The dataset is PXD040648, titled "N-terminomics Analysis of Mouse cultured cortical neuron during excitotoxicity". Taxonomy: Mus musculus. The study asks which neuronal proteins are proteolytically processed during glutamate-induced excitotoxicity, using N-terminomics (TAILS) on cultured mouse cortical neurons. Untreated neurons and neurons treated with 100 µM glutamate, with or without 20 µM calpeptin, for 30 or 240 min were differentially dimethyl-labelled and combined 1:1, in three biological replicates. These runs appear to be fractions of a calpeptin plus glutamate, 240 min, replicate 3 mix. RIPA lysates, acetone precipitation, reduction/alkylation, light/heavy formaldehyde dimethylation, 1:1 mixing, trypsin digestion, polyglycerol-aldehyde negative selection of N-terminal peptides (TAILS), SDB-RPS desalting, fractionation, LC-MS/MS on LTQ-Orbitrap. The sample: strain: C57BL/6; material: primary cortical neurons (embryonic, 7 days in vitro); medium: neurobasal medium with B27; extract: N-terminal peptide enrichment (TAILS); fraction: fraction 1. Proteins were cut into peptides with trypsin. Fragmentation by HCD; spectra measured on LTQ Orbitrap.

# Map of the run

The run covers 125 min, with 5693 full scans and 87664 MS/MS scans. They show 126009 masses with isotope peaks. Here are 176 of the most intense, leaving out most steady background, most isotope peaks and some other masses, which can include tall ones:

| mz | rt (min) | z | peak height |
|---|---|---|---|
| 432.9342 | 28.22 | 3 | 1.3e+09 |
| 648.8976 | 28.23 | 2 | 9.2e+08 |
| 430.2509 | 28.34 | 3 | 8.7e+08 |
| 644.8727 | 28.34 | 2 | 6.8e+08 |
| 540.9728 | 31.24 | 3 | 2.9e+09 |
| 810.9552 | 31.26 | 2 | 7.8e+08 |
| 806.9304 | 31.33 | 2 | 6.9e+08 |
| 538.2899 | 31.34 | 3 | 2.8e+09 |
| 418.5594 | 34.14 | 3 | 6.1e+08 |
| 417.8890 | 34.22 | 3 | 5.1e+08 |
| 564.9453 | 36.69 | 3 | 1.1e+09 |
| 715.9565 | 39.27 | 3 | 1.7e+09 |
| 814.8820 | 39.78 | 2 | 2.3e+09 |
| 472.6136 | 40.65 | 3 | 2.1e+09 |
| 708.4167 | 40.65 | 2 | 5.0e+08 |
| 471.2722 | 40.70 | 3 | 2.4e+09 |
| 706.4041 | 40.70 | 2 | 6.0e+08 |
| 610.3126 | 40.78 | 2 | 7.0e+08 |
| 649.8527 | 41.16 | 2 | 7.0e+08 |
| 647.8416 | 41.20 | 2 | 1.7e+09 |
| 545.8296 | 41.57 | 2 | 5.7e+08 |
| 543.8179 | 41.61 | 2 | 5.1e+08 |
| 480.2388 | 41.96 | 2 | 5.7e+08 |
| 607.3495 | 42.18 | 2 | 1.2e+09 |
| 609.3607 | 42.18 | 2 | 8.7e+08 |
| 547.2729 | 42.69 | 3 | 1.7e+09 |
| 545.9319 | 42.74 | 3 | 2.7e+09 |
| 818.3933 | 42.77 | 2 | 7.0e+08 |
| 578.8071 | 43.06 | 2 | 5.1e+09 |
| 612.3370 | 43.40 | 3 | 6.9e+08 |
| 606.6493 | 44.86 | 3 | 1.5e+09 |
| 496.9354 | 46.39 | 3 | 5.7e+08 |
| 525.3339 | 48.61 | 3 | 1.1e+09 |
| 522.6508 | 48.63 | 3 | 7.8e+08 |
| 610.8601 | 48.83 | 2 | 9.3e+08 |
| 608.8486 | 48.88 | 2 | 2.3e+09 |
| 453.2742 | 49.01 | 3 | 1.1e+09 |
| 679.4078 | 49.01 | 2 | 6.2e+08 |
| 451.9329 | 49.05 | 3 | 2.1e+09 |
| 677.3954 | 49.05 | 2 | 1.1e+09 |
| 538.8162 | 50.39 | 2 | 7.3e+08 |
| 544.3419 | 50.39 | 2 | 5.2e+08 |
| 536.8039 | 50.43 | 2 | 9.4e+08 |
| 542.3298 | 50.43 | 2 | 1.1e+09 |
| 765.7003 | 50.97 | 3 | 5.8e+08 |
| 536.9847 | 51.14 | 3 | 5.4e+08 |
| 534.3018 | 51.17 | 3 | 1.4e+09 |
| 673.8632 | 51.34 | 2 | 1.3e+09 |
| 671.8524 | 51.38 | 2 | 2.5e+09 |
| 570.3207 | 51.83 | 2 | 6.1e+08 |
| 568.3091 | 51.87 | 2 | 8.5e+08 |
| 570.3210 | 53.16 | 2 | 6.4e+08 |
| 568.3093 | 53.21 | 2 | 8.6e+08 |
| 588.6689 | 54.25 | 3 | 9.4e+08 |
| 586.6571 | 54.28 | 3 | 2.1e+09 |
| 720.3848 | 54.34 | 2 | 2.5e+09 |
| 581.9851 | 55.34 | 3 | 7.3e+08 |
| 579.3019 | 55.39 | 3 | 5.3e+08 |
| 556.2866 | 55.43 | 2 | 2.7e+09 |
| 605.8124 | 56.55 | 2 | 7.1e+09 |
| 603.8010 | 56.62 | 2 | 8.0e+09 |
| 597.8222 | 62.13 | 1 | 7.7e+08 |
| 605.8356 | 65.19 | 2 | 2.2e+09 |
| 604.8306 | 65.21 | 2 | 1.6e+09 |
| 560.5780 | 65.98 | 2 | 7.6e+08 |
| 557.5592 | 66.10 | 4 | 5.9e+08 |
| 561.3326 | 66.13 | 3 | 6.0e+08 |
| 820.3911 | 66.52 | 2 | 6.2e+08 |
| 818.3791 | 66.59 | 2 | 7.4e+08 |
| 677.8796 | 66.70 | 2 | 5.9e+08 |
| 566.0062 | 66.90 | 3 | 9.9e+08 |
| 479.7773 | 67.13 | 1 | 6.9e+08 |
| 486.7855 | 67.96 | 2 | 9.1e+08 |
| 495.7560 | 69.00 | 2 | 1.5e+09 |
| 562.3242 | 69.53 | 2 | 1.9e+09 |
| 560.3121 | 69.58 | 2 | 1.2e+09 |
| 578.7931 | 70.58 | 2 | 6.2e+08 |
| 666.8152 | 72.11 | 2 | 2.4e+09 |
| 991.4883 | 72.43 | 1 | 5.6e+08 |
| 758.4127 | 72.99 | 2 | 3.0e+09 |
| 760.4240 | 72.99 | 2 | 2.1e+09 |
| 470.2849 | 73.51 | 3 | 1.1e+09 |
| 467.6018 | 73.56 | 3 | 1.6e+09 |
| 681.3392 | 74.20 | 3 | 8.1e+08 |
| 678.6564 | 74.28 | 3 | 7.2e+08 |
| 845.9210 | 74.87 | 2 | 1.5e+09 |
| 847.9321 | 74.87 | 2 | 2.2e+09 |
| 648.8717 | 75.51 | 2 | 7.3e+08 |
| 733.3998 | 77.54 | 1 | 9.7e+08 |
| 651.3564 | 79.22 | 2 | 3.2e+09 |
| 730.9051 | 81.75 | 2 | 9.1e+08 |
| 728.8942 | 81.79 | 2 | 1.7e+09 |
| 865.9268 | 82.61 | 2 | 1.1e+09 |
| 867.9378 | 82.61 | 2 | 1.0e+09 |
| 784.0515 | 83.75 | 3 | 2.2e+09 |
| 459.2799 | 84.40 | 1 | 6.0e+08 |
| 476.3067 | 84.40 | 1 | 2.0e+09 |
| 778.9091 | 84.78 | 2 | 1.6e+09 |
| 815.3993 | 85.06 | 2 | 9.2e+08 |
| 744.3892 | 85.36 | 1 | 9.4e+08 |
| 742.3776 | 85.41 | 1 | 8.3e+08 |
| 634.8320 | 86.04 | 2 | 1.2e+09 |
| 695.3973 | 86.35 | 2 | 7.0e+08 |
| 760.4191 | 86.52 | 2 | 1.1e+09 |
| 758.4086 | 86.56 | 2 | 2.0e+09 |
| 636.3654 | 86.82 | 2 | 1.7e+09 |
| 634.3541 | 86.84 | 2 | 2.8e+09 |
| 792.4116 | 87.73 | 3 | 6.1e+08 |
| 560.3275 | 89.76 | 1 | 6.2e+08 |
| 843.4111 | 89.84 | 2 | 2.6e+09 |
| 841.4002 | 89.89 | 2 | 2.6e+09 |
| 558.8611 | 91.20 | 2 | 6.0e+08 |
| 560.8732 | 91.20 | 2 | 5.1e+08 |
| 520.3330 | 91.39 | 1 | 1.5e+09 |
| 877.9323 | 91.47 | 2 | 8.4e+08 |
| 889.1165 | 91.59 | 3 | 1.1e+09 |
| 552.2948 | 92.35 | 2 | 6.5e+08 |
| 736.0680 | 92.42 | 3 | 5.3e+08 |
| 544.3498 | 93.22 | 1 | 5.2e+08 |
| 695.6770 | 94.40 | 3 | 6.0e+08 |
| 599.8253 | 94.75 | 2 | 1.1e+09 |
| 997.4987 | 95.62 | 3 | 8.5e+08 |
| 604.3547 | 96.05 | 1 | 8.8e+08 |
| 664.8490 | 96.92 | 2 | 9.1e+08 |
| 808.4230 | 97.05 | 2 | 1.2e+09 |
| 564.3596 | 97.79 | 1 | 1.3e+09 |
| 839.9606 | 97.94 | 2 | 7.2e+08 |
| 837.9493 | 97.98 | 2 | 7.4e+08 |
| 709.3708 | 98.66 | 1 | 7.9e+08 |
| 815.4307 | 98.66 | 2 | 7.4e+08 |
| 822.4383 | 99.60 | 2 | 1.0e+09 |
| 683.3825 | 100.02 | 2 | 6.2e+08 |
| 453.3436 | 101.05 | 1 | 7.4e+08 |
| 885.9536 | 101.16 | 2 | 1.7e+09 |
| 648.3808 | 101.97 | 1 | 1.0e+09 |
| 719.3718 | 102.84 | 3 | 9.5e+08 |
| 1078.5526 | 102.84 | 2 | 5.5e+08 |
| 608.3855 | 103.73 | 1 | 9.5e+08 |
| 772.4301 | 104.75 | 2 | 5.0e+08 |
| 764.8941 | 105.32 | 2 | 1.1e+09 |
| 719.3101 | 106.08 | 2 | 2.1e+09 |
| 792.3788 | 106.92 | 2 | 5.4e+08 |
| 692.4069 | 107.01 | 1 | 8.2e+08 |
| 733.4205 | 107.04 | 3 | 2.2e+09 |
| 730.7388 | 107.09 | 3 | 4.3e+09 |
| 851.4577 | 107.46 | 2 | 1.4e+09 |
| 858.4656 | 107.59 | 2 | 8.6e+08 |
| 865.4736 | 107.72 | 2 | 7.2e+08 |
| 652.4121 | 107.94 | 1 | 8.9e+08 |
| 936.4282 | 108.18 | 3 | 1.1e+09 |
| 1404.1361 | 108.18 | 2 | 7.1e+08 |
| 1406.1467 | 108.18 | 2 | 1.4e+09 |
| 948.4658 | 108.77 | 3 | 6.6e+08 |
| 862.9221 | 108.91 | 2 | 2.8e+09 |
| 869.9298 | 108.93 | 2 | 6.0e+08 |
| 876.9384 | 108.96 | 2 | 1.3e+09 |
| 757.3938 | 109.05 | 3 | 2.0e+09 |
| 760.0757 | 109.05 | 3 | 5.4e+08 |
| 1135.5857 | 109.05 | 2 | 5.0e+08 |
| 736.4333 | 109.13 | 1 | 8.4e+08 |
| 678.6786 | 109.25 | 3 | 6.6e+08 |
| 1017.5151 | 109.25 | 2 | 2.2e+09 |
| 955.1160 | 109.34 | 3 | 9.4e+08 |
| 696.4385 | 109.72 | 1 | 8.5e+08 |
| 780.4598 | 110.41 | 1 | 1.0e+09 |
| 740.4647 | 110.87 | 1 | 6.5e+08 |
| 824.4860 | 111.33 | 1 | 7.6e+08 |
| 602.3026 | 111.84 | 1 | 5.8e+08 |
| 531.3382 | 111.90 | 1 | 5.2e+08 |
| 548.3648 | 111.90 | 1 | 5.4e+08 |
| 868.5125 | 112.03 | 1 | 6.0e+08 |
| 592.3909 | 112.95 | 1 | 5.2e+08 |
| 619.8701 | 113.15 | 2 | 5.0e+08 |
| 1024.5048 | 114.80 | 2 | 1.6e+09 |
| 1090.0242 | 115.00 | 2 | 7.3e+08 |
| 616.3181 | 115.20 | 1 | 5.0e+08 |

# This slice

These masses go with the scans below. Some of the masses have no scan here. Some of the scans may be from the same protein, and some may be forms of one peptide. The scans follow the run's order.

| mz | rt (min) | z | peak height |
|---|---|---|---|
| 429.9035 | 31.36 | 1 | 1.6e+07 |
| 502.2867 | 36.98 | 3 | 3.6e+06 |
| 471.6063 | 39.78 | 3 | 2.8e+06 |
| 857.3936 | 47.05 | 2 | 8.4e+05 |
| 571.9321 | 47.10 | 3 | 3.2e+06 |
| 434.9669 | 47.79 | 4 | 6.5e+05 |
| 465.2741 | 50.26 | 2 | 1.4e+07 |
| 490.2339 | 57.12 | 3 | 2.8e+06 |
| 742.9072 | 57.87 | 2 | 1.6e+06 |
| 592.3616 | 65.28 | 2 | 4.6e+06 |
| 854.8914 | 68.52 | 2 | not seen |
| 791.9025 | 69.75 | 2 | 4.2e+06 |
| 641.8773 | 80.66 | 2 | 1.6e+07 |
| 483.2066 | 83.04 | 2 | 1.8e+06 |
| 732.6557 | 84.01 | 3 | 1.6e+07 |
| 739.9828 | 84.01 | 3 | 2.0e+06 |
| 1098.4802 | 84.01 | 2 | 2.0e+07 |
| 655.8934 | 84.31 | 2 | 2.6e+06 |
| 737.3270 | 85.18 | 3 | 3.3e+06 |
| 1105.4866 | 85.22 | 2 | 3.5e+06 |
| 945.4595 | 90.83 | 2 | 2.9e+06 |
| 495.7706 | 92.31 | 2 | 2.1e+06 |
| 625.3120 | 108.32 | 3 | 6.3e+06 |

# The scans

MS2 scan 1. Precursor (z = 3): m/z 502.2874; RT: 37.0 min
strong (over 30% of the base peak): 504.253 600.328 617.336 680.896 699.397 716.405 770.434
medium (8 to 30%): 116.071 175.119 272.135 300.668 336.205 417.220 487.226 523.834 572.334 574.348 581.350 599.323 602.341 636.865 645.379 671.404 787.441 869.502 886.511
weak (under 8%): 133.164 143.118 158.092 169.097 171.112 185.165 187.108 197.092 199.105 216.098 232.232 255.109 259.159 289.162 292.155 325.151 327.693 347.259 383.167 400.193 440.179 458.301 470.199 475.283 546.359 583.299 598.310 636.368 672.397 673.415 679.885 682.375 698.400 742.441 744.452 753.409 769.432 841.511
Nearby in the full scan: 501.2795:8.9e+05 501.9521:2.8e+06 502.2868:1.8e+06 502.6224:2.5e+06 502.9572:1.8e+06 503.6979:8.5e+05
Interpretation: unidentified

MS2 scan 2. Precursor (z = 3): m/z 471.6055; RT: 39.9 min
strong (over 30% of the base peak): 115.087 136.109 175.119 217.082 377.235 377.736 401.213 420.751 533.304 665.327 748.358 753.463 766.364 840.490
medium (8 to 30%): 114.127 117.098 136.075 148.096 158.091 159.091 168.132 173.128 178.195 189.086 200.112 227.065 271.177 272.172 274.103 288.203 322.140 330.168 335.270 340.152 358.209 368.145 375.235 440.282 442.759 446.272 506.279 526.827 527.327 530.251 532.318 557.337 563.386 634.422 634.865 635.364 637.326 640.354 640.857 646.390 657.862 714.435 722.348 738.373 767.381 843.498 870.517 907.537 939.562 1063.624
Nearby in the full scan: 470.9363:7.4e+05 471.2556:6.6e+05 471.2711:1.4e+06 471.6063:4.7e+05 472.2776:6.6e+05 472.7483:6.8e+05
Interpretation: [+32.0564]-TSEGVC[+57.0215]LAVEK[+32.0564]R
Reliability: 0.90
Runners-up: -
Assignments: 175.12 is y1, 907.54 is y7, 634.42 is y5, 640.86 is y11^2 iso1, 158.09 is y1-NH3, 335.27 is y2, 640.35 is y11^2, 1063.62 is y9, 532.32 is y9^2, 506.28 is b5, 563.39 is y4

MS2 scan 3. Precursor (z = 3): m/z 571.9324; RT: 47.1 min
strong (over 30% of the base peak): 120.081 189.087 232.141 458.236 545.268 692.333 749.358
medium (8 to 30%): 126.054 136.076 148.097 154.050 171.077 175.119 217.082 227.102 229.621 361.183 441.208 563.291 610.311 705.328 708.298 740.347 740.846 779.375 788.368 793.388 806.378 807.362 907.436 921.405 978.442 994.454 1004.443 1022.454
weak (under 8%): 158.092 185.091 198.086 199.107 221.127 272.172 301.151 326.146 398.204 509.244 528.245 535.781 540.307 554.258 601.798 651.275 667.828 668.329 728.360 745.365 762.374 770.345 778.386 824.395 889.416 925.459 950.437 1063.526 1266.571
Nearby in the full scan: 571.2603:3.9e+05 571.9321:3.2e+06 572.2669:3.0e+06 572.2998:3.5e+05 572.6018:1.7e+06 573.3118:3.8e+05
Interpretation: SEYDRGVNTFSPEGR
Reliability: 0.99
Runners-up: -
Assignments: 545.27 is y5, 458.24 is y4, 749.36 is y13^2, 232.14 is y2, 189.09 is a2, 120.08 is immonium F, 692.33 is y6, 175.12 is y1, 217.08 is b2, 807.36 is b7, 921.41 is b8, 740.85 is y13-NH3^2, 229.62 is y4^2, 1022.45 is b9, 1004.44 is b9-H2O, 994.45 is a9, 740.35 is y13-H2O^2, 136.08 is immonium Y, 441.21 is y4-NH3, 793.39 is y7, 610.31 is y11^2, 361.18 is y3, 907.44 is y8, 708.30 is b6, 227.10 is PE internal, 158.09 is y1-NH3, 528.25 is y5-NH3, 668.33 is y12^2 iso1, 601.80 is y11-NH3^2, 326.15 is b5^2, 1063.53 is y10, 185.09 is SP internal, 651.28 is b5, 667.83 is y12^2, 889.42 is y8-H2O, 199.11 is PE-CO internal, 770.35 is b14^2

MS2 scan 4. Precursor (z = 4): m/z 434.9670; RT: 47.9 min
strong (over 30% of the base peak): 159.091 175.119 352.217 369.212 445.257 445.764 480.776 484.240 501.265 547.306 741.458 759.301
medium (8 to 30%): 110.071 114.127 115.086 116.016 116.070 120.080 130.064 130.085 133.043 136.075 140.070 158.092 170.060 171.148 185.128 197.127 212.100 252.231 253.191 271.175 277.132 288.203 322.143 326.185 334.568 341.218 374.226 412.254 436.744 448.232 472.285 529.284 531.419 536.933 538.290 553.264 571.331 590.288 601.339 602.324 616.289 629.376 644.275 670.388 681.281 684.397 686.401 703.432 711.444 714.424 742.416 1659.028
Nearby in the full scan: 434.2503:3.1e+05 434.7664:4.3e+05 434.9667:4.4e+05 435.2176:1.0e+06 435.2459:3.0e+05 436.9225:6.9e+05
Interpretation: ETK[+28.0313]DC[+57.0215]DAWK[+28.0313]VC[+57.0215]LR
Reliability: 0.85
Runners-up: -
Assignments: 175.12 is y1, 445.26 is y6^2, 480.78 is y7^2, 484.24 is b4-H2O, 547.31 is y4, 352.22 is y5^2, 759.30 is b6-H2O, 159.09 is immonium W, 369.21 is b3-H2O, 703.43 is y5, 288.20 is y2, 448.23 is y3, 158.09 is y1-NH3, 538.29 is y8^2, 436.74 is y6-NH3^2, 529.28 is y8-H2O^2, 644.28 is b5-H2O, 271.18 is y2-NH3, 686.40 is y5-NH3, 133.04 is immonium C(cam)

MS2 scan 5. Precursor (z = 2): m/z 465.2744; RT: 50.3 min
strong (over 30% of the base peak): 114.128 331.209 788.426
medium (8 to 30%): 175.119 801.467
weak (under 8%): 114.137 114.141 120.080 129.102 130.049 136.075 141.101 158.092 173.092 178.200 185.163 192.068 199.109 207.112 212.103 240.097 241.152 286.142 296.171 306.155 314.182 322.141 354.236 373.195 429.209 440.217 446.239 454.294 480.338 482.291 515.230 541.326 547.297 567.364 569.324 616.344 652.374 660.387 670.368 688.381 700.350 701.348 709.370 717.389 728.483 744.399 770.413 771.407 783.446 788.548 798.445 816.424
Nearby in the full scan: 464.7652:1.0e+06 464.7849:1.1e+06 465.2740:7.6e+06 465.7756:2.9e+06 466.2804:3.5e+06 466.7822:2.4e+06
Interpretation: [+28.0313]-LATGLDGVR
Reliability: 0.90
Runners-up: -
Assignments: 114.13 is a1, 788.43 is y8, 331.21 is y3, 175.12 is y1, 717.39 is y7, 770.41 is y8-H2O, 158.09 is y1-NH3, 771.41 is y8-NH3, 429.21 is y4-NH3, 616.34 is y6, 286.14 is GLD internal, 314.18 is y3-NH3, 446.24 is y4, 185.16 is a2, 173.09 is AT internal

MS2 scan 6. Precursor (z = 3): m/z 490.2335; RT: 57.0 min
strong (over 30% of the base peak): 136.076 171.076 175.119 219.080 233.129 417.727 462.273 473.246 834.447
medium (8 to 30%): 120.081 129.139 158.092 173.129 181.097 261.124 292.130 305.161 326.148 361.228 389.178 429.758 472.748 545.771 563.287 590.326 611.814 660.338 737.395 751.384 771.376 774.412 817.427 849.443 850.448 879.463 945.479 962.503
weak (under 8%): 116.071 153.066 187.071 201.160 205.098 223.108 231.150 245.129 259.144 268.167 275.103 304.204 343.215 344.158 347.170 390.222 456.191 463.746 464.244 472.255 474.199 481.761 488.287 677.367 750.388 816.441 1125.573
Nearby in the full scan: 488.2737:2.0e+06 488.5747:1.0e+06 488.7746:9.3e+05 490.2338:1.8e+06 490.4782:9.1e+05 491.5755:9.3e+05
Interpretation: unknown

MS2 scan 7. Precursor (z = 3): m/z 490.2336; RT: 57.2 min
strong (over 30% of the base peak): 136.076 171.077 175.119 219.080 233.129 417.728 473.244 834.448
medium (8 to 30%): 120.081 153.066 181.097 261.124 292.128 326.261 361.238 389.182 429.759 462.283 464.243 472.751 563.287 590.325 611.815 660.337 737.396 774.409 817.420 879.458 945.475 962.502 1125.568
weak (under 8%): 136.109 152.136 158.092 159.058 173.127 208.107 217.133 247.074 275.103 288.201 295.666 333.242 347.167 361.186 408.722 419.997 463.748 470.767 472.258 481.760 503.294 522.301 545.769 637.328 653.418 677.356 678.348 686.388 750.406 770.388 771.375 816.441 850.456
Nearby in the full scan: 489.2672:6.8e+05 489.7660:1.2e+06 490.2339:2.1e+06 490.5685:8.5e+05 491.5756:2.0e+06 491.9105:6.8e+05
Interpretation: unidentified

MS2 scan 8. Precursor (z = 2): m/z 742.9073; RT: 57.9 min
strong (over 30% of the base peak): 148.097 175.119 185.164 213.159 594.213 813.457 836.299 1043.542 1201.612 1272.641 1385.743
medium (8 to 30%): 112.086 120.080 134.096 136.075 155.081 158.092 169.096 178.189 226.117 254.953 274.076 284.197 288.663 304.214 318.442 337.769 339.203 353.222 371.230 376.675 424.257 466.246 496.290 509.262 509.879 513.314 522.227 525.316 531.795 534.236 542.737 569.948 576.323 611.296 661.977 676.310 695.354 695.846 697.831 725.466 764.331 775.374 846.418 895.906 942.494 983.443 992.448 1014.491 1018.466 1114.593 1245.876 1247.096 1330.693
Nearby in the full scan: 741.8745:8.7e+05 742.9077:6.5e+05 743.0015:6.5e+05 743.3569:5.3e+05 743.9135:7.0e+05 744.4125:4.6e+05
Interpretation: [+28.0313]-AIASATEGGSVPQIR
Reliability: 0.90
Runners-up: -
Assignments: 175.12 is y1, 1385.74 is y14, 1272.64 is y13, 813.46 is y8, 185.16 is a2, 1201.61 is y12, 213.16 is b2, 1043.54 is y10, 284.20 is b3, 496.29 is y4-NH3, 226.12 is PQ internal, 513.31 is y4, 424.26 is b5-H2O, 942.49 is y9, 353.22 is b4-H2O, 371.23 is b4, 158.09 is y1-NH3, 112.09 is immonium R-NH3, 1114.59 is y11, 339.20 is PQI internal

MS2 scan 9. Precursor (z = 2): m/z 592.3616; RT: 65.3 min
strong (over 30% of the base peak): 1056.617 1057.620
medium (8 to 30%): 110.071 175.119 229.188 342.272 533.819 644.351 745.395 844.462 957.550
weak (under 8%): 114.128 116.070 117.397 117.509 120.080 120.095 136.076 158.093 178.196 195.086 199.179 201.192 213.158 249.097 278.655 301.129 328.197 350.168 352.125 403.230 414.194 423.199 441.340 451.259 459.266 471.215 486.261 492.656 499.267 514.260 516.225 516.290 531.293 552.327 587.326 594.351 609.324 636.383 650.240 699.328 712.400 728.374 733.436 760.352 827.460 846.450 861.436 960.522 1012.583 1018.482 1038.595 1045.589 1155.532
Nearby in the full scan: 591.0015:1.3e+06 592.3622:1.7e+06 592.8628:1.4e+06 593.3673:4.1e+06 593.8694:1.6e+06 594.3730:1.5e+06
Interpretation: [+28.0313]-VVLVTGAGGGLGR
Reliability: 0.90
Runners-up: -
Assignments: 1057.62 is y12 iso1, 1056.62 is y12, 957.55 is y11, 175.12 is y1, 745.40 is y9, 644.35 is y8, 844.46 is y10, 158.09 is y1-NH3, 1038.60 is y12-H2O, 587.33 is y7, 213.16 is VL internal, 516.29 is y6, 728.37 is y9-NH3, 459.27 is y5, 199.18 is a2, 499.27 is y6-NH3, 328.20 is y3-NH3

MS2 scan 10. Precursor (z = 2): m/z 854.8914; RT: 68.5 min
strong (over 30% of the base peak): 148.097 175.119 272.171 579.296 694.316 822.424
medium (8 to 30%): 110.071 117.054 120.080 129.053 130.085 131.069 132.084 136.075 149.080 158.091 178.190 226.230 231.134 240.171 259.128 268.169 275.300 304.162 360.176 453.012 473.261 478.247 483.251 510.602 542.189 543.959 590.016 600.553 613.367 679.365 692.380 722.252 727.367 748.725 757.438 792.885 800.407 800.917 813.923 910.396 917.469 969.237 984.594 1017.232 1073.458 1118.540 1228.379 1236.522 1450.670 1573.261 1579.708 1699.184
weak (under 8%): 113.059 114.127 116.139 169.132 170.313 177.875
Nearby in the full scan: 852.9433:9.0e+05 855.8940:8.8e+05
Interpretation: [+28.0313]-TETLYYTDDTAMTR
Reliability: 0.90
Runners-up: -
Assignments: 175.12 is y1, 579.30 is y5, 694.32 is y6, 360.18 is b3, 1579.71 is y13, 910.40 is y8, 1236.52 is y10, 136.08 is immonium Y, 473.26 is b4, 1073.46 is y9, 231.13 is a2, 259.13 is b2, 158.09 is y1-NH3, 130.09 is b1, 1450.67 is y12, 478.25 is y4

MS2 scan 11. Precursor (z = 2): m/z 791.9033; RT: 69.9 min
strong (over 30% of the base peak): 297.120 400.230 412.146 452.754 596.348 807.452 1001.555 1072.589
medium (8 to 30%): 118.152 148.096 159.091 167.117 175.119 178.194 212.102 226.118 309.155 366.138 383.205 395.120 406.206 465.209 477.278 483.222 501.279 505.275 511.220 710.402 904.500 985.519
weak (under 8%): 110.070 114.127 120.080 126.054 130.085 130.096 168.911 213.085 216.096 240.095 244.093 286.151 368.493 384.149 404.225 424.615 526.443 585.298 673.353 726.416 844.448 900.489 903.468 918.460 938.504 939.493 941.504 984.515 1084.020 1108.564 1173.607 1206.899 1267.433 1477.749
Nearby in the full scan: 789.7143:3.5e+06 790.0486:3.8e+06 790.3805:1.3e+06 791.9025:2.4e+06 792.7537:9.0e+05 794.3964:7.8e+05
Interpretation: [-17.0265]-QGQDVAPPPNPVPQR
Reliability: 0.99
Runners-up: -
Assignments: 412.15 is b4, 1001.56 is y9, 297.12 is b3, 400.23 is y3, 596.35 is y5, 452.75 is y8^2, 807.45 is y7, 1072.59 is y10, 175.12 is y1, 904.50 is y8, 383.21 is y3-NH3, 483.22 is a5, 212.10 is PN internal, 511.22 is b5, 501.28 is y9^2, 406.21 is PPPN internal, 309.16 is PPN internal, 395.12 is b4-NH3, 505.28 is PPNPV internal, 985.52 is y9-NH3 iso1, 226.12 is PQ internal, 710.40 is y6, 984.52 is y9-NH3, 384.15 is a4, 404.23 is y7^2, 244.09 is QD internal, 286.15 is y2-NH3, 216.10 is QD-CO internal

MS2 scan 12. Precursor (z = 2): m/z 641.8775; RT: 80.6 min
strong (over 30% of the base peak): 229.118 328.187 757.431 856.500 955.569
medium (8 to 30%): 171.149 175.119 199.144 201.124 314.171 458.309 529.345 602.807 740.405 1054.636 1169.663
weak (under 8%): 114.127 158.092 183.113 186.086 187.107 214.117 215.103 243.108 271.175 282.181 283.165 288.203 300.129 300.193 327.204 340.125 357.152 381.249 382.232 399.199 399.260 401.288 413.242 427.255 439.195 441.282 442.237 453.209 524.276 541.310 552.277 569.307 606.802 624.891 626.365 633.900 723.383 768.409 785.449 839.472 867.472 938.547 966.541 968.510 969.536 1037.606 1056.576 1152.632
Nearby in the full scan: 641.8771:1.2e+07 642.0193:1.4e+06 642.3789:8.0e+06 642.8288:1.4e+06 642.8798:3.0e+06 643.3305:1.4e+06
Interpretation: IDVVVNNAGILR
Reliability: 0.99
Runners-up: -
Assignments: 856.50 is y8, 757.43 is y7, 955.57 is y9, 229.12 is b2, 328.19 is b3, 1054.64 is y10, 1169.66 is y11, 175.12 is y1, 171.15 is VV-CO internal, 201.12 is a2, 529.35 is y5, 458.31 is y4, 199.14 is VV internal, 740.41 is y7-NH3, 314.17 is DVV internal, 839.47 is y8-NH3, 427.26 is b4, 215.10 is DV internal, 288.20 is y2, 399.26 is a4, 300.19 is a3, 938.55 is y9-NH3, 187.11 is DV-CO internal, 357.15 is NNAG internal, 626.37 is y6-NH3, 271.18 is y2-NH3, 413.24 is DVVV internal, 300.13 is NNA internal, 214.12 is VN internal, 243.11 is NAG internal, 401.29 is y3, 441.28 is y4-NH3, 1152.63 is y11-NH3, 186.09 is NA internal, 399.20 is VNNA internal, 158.09 is y1-NH3, 1037.61 is y10-NH3

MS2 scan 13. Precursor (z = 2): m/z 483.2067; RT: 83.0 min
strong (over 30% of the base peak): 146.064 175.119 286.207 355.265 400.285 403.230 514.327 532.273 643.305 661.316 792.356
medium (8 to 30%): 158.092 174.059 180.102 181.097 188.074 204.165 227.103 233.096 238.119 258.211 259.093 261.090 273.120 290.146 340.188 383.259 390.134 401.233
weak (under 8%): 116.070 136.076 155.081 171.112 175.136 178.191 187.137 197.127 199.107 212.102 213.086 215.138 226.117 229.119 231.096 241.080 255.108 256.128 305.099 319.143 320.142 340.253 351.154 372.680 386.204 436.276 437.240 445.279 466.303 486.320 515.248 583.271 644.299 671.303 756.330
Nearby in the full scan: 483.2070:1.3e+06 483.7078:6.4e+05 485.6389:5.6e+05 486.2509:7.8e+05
Interpretation: [+42.0106]-MMEEIDR
Reliability: 0.99
Runners-up: -
Assignments: 661.32 is y5, 175.12 is y1, 532.27 is y4, 792.36 is y6, 403.23 is y3, 146.06 is a1, 643.31 is y5-H2O, 233.10 is ME-CO internal, 261.09 is ME internal, 273.12 is y2-NH3, 290.15 is y2, 390.13 is MEE internal, 259.09 is EE internal, 174.06 is b1, 158.09 is y1-NH3, 241.08 is EE-H2O internal, 305.10 is b2, 386.20 is y3-NH3, 229.12 is ID internal, 231.10 is EE-CO internal, 515.25 is y4-NH3

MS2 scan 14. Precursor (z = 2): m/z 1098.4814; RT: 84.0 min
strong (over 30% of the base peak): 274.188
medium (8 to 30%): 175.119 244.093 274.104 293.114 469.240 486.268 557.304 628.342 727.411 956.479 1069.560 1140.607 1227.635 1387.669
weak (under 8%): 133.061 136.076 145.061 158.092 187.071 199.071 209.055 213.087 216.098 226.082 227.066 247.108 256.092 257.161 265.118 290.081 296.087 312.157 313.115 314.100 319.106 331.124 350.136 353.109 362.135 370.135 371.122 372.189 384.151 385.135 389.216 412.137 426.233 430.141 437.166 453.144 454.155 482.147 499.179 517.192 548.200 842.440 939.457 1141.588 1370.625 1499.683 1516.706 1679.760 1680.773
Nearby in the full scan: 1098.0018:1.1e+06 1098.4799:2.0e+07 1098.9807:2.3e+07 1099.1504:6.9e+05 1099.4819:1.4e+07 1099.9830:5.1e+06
Interpretation: DQSGEYEC[+57.0215]SALNDVAAPDVR
Reliability: 0.99
Runners-up: -
Assignments: 274.19 is y2, 727.41 is y7, 486.27 is y4, 628.34 is y6, 175.12 is y1, 557.30 is y5, 244.09 is b2, 956.48 is y9, 1069.56 is y10, 469.24 is y4-NH3, 1387.67 is y13, 1227.64 is y12, 274.10 is SGE internal, 293.11 is EY internal, 1140.61 is y11, 842.44 is y8, 136.08 is immonium Y, 1516.71 is y14, 227.07 is b2-NH3, 187.07 is GE internal, 257.16 is y2-NH3, 1680.77 is y15 iso1, 213.09 is PD internal, 517.19 is b5, 319.11 is C[+57.0215]SA internal, 1679.76 is y15, 331.12 is b3, 370.14 is b4-H2O, 437.17 is SGEY internal, 350.14 is GEY internal, 453.14 is YEC[+57.0215] internal, 312.16 is PDV internal, 499.18 is b5-H2O, 265.12 is EY-CO internal, 313.12 is b3-H2O, 256.09 is SGE-H2O internal, 371.12 is b4-NH3, 372.19 is y3-NH3, 290.08 is EC[+57.0215] internal, 158.09 is y1-NH3, 216.10 is a2, 145.06 is SG internal, 389.22 is y3, 939.46 is y9-NH3, 314.10 is b3-NH3, 226.08 is b2-H2O, 1499.68 is y14-NH3

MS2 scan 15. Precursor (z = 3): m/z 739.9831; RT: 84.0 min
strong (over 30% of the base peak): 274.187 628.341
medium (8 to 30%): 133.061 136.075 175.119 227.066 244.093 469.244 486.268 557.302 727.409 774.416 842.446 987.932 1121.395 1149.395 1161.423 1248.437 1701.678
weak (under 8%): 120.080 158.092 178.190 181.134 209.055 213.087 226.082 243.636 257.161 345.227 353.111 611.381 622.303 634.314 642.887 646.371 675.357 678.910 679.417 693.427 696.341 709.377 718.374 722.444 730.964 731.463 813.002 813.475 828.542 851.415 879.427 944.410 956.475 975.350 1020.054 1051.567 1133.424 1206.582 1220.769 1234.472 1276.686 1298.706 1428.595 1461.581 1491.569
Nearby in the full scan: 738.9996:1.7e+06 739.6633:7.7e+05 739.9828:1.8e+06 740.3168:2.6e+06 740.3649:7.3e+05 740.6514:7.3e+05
Against scan 14, the neutral mass is about 21.98 Da heavier. Shared peaks include that scan's y1, y2, y4, y5, y6, y7, y8 and y9.
Interpretation: DQSGEYEC[+57.0215]SALNDVAAPDVR with a sodium ion in place of a proton (+21.982 Da); the site is not settled
Reliability: 0.90
Runners-up: -
Assignments: 274.19 is y2, 628.34 is y6, 175.12 is y1, 727.41 is y7, 244.09 is b2, 987.93 is y18^2, 557.30 is y5, 842.45 is y8, 136.08 is immonium Y, 486.27 is y4, 469.24 is y4-NH3, 1149.40 is b10, 227.07 is b2-NH3, 956.48 is y9, 944.41 is y17^2, 257.16 is y2-NH3, 243.64 is y4^2, 213.09 is PD internal, 226.08 is b2-H2O, 158.09 is y1-NH3, 1051.57 is y10-H2O, 209.06 is GE[+21.9819] internal

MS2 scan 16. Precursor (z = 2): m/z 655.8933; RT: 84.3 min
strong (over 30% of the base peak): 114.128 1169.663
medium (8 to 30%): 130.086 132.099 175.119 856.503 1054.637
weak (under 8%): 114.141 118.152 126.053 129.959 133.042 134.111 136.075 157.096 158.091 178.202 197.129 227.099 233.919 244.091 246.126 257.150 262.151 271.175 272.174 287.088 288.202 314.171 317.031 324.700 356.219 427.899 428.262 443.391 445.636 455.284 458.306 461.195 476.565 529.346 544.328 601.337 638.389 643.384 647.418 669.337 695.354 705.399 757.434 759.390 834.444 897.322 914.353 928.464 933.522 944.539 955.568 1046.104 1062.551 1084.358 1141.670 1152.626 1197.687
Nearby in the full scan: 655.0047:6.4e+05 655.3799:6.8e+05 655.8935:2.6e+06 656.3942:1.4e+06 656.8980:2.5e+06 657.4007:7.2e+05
Compared with scan 12, this peptide measures about 28.03 Da heavier. Shared peaks include that scan's y2, y4, y5, y7, y8, y9, y10 and y11. Shifted by that mass: scan 12's b2 to 257.15, b3 to 356.22, b4 to 455.28.
Interpretation: [+28.0313]-IDVVVNNAGILR
Reliability: 0.90
Runners-up: -
Assignments: 1169.66 is y11, 114.13 is a1, 175.12 is y1, 1054.64 is y10, 856.50 is y8, 757.43 is y7, 955.57 is y9, 356.22 is b3, 1152.63 is y11-NH3, 257.15 is b2, 158.09 is y1-NH3, 314.17 is DVV internal, 271.18 is y2-NH3, 288.20 is y2, 529.35 is y5, 643.38 is y6, 455.28 is b4, 458.31 is y4

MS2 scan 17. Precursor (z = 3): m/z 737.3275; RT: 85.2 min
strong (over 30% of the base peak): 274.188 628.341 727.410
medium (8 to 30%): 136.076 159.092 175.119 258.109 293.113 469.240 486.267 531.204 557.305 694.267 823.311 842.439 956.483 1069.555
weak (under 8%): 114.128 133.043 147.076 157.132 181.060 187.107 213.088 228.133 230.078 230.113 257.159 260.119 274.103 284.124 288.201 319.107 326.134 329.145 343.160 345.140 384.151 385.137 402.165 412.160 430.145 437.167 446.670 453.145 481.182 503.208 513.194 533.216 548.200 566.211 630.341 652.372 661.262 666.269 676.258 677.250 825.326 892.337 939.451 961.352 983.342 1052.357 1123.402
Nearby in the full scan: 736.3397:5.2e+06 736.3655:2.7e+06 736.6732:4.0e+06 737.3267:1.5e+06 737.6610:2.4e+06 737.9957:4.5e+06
Interpretation: unknown

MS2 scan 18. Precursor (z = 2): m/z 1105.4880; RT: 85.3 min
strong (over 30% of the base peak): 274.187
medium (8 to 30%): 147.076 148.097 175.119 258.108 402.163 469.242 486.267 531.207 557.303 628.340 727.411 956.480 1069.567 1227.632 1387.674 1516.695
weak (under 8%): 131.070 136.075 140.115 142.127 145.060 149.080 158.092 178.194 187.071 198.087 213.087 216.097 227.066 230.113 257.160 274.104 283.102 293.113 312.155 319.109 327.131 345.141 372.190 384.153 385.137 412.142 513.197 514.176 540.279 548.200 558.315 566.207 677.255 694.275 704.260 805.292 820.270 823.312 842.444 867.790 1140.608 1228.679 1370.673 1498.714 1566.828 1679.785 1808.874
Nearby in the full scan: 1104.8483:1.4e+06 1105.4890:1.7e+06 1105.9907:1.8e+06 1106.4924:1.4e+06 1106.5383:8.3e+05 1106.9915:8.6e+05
Interpretation: unassigned

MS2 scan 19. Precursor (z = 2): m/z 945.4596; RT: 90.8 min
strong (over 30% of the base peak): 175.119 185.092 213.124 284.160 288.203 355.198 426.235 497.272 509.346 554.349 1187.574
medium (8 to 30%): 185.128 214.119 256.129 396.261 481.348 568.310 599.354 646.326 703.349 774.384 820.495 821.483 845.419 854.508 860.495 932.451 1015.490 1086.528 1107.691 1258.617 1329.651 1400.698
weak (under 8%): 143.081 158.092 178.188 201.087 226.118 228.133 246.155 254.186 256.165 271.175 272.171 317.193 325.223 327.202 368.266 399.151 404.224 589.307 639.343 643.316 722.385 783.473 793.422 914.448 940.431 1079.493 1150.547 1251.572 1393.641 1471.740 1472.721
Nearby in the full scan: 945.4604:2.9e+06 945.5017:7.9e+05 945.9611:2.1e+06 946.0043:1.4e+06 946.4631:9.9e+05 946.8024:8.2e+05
Interpretation: [+42.0106]-AVAAAAAATAM[+15.9949]SAAGGGGASAAR
Reliability: 0.99
Runners-up: -
Assignments: 355.20 is b4, 284.16 is b3, 426.24 is b5, 497.27 is b6, 213.12 is b2, 175.12 is y1, 1187.57 is b14, 1258.62 is y16-CH4SO, 568.31 is b7, 703.35 is y9, 1015.49 is y13-CH4SO, 1086.53 is y14-CH4SO, 932.45 is y12, 1329.65 is y17-CH4SO, 774.38 is y10, 845.42 is y11, 185.13 is a2, 214.12 is AAA internal, 646.33 is y8, 143.08 is AA internal, 246.16 is y2, 1251.57 is y15, 589.31 is y7, 404.22 is y4, 256.17 is a3, 158.09 is y1-NH3, 1079.49 is y13, 317.19 is y3, 639.34 is b8, 327.20 is a4, 722.39 is b9-H2O, 1393.64 is y17, 793.42 is b10-H2O, 914.45 is y12-H2O

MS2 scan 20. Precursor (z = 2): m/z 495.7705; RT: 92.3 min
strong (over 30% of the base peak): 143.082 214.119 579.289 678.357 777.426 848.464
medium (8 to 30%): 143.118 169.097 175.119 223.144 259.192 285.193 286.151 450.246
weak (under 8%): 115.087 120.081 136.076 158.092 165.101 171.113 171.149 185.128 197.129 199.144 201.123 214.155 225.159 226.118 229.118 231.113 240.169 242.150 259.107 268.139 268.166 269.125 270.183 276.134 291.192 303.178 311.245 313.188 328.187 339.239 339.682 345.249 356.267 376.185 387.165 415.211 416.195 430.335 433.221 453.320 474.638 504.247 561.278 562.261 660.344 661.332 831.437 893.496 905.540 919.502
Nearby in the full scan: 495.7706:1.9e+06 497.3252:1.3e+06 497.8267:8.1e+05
Interpretation: AAAVVEFQR
Reliability: 0.99
Runners-up: -
Assignments: 678.36 is y5, 143.08 is b2, 214.12 is b3, 579.29 is y4, 848.46 is y7, 777.43 is y6, 450.25 is y3, 143.12 is AV-CO internal, 175.12 is y1, 285.19 is a4, 286.15 is y2-NH3, 171.11 is AV internal, 313.19 is b4, 115.09 is a2, 276.13 is FQ internal, 229.12 is VE internal, 433.22 is y3-NH3, 242.15 is AAV internal, 303.18 is y2, 171.15 is VV-CO internal, 661.33 is y5-NH3, 120.08 is immonium F, 561.28 is y4-H2O, 562.26 is y4-NH3, 158.09 is y1-NH3, 201.12 is VE-CO internal, 199.14 is VV internal, 270.18 is AVV internal, 919.50 is y8, 376.19 is VEF internal, 831.44 is y7-NH3, 339.68 is y5^2, 328.19 is VVE internal, 504.25 is VEFQ internal, 660.34 is y5-H2O

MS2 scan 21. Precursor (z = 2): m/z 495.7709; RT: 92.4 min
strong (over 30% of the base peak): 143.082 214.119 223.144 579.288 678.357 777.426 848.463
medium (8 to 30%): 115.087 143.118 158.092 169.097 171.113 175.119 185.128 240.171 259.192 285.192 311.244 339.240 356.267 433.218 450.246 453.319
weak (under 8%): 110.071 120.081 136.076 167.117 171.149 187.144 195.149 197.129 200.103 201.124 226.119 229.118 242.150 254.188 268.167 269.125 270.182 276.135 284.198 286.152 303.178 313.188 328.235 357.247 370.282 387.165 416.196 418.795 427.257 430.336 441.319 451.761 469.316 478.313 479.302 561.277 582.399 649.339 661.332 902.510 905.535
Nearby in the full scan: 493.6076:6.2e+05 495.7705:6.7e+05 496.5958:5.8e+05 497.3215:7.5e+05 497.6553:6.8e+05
The same precursor as scan 20 and at about the same time. The peaks in common include scan 20's b4, y1, y2, y3, y4, y5, y6 and y7.
Interpretation: AAAVVEFQR
Reliability: 0.99
Runners-up: -
Assignments: 678.36 is y5, 214.12 is b3, 579.29 is y4, 143.08 is b2, 848.46 is y7, 777.43 is y6, 450.25 is y3, 175.12 is y1, 143.12 is AV-CO internal, 115.09 is a2, 285.19 is a4, 171.11 is AV internal, 433.22 is y3-NH3, 158.09 is y1-NH3, 120.08 is immonium F, 286.15 is y2-NH3, 313.19 is b4, 229.12 is VE internal, 242.15 is AAV internal, 303.18 is y2, 276.14 is FQ internal, 561.28 is y4-H2O, 661.33 is y5-NH3, 201.12 is VE-CO internal, 270.18 is AVV internal

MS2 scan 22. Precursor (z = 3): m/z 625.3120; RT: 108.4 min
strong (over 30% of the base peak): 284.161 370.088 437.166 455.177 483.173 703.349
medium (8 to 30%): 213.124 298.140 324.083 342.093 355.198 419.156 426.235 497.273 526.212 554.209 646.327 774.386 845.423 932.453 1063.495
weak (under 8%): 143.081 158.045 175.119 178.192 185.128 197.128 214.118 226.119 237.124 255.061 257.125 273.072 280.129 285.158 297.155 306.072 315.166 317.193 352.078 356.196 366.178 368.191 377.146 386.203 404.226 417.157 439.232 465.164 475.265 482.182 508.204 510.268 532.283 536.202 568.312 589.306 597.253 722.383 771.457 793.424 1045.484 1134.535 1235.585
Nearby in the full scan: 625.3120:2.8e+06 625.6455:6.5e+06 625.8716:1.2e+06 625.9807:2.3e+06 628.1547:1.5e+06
Against scan 19, the neutral mass is about 15.99 Da lighter. The peaks in common include that scan's y3, y4, y7, y8, y9, y10, y11 and y12. Moved by the same mass: scan 19's y13 to 1063.50, y15 to 1235.59.
Interpretation: [+42.0106]-AVAAAAAATAMSAAGGGGASAAR
Reliability: 0.99
Runners-up: -
Assignments: 703.35 is y9, 284.16 is b3, 213.12 is b2, 355.20 is b4, 774.39 is y10, 932.45 is y12, 426.24 is b5, 646.33 is y8, 1063.50 is y13, 845.42 is y11, 497.27 is b6, 589.31 is y7, 285.16 is AAAA internal, 1134.54 is y14, 175.12 is y1, 568.31 is b7, 214.12 is AAA internal, 532.28 is y6, 1235.59 is y15, 185.13 is a2, 257.13 is AAGG internal, 404.23 is y4, 317.19 is y3, 475.27 is y5, 315.17 is AAAT internal, 793.42 is b10-H2O, 1045.48 is y13-H2O, 722.38 is b9-H2O

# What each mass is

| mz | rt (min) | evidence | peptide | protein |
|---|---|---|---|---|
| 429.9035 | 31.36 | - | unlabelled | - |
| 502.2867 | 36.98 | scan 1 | unlabelled | - |
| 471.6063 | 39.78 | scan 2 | [+32.0564]-TSEGVC[+57.0215]LAVEK[+32.0564]R | Psma5 |
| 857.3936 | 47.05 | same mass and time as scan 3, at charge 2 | SEYDRGVNTFSPEGR | Psma5 |
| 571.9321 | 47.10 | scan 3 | SEYDRGVNTFSPEGR | Psma5 |
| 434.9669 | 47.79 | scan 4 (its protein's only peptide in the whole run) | ETK[+28.0313]DC[+57.0215]DAWK[+28.0313]VC[+57.0215]LR | Oat (rests on one peptide) |
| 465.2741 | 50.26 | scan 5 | [+28.0313]-LATGLDGVR | Opcml |
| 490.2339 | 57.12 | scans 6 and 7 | unlabelled | - |
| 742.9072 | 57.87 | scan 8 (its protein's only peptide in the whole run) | [+28.0313]-AIASATEGGSVPQIR | Aifm1 (rests on one peptide) |
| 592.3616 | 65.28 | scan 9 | [+28.0313]-VVLVTGAGGGLGR | Hsd17b4 |
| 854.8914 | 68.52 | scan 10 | [+28.0313]-TETLYYTDDTAMTR | Adprs |
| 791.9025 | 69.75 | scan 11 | [-17.0265]-QGQDVAPPPNPVPQR | Mapre3 |
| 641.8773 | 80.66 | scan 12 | IDVVVNNAGILR | Hsd17b4 |
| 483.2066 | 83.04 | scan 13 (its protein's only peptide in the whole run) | [+42.0106]-MMEEIDR | Fam219a (rests on one peptide) |
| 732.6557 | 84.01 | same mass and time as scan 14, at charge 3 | DQSGEYEC[+57.0215]SALNDVAAPDVR | Opcml |
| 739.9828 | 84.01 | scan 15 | DQSGEYEC[+57.0215]SALNDVAAPDVR with a sodium ion in place of a proton (+21.982 Da) (unlocalised) | Opcml |
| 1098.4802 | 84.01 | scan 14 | DQSGEYEC[+57.0215]SALNDVAAPDVR | Opcml |
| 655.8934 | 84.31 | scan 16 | [+28.0313]-IDVVVNNAGILR | Hsd17b4 |
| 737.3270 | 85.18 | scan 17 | unlabelled | - |
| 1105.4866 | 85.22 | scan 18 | unlabelled | - |
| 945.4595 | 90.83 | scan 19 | [+42.0106]-AVAAAAAATAM[+15.9949]SAAGGGGASAAR | Adprs |
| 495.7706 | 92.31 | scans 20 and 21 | AAAVVEFQR | Psmd11 |
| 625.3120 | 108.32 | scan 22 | [+42.0106]-AVAAAAAATAMSAAGGGGASAAR | Adprs |

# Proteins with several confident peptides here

- Scans 2 and 3: 2 peptides of Proteasome subunit alpha type-5 (Psma5, Q9Z2U1). These scans cover residues 6-20 and 42-53 of its 241 residues.
- Scans 5, 14 and 15: 2 peptides of Opioid binding protein/cell adhesion molecule-like (Opcml, G5E8G3). These scans cover residues 195-214 and 263-271 of its 345 residues.
- Scans 9, 12 and 16: 2 peptides of Peroxisomal multifunctional enzyme type 2 (Hsd17b4, P51660). These scans cover residues 11-23 and 93-104 of its 735 residues.
- Scans 10, 19 and 22: 2 peptides of ADP-ribosylhydrolase ARH3 (Adprs, Q8CG72). These scans cover residues 2-24 and 76-89 of its 370 residues.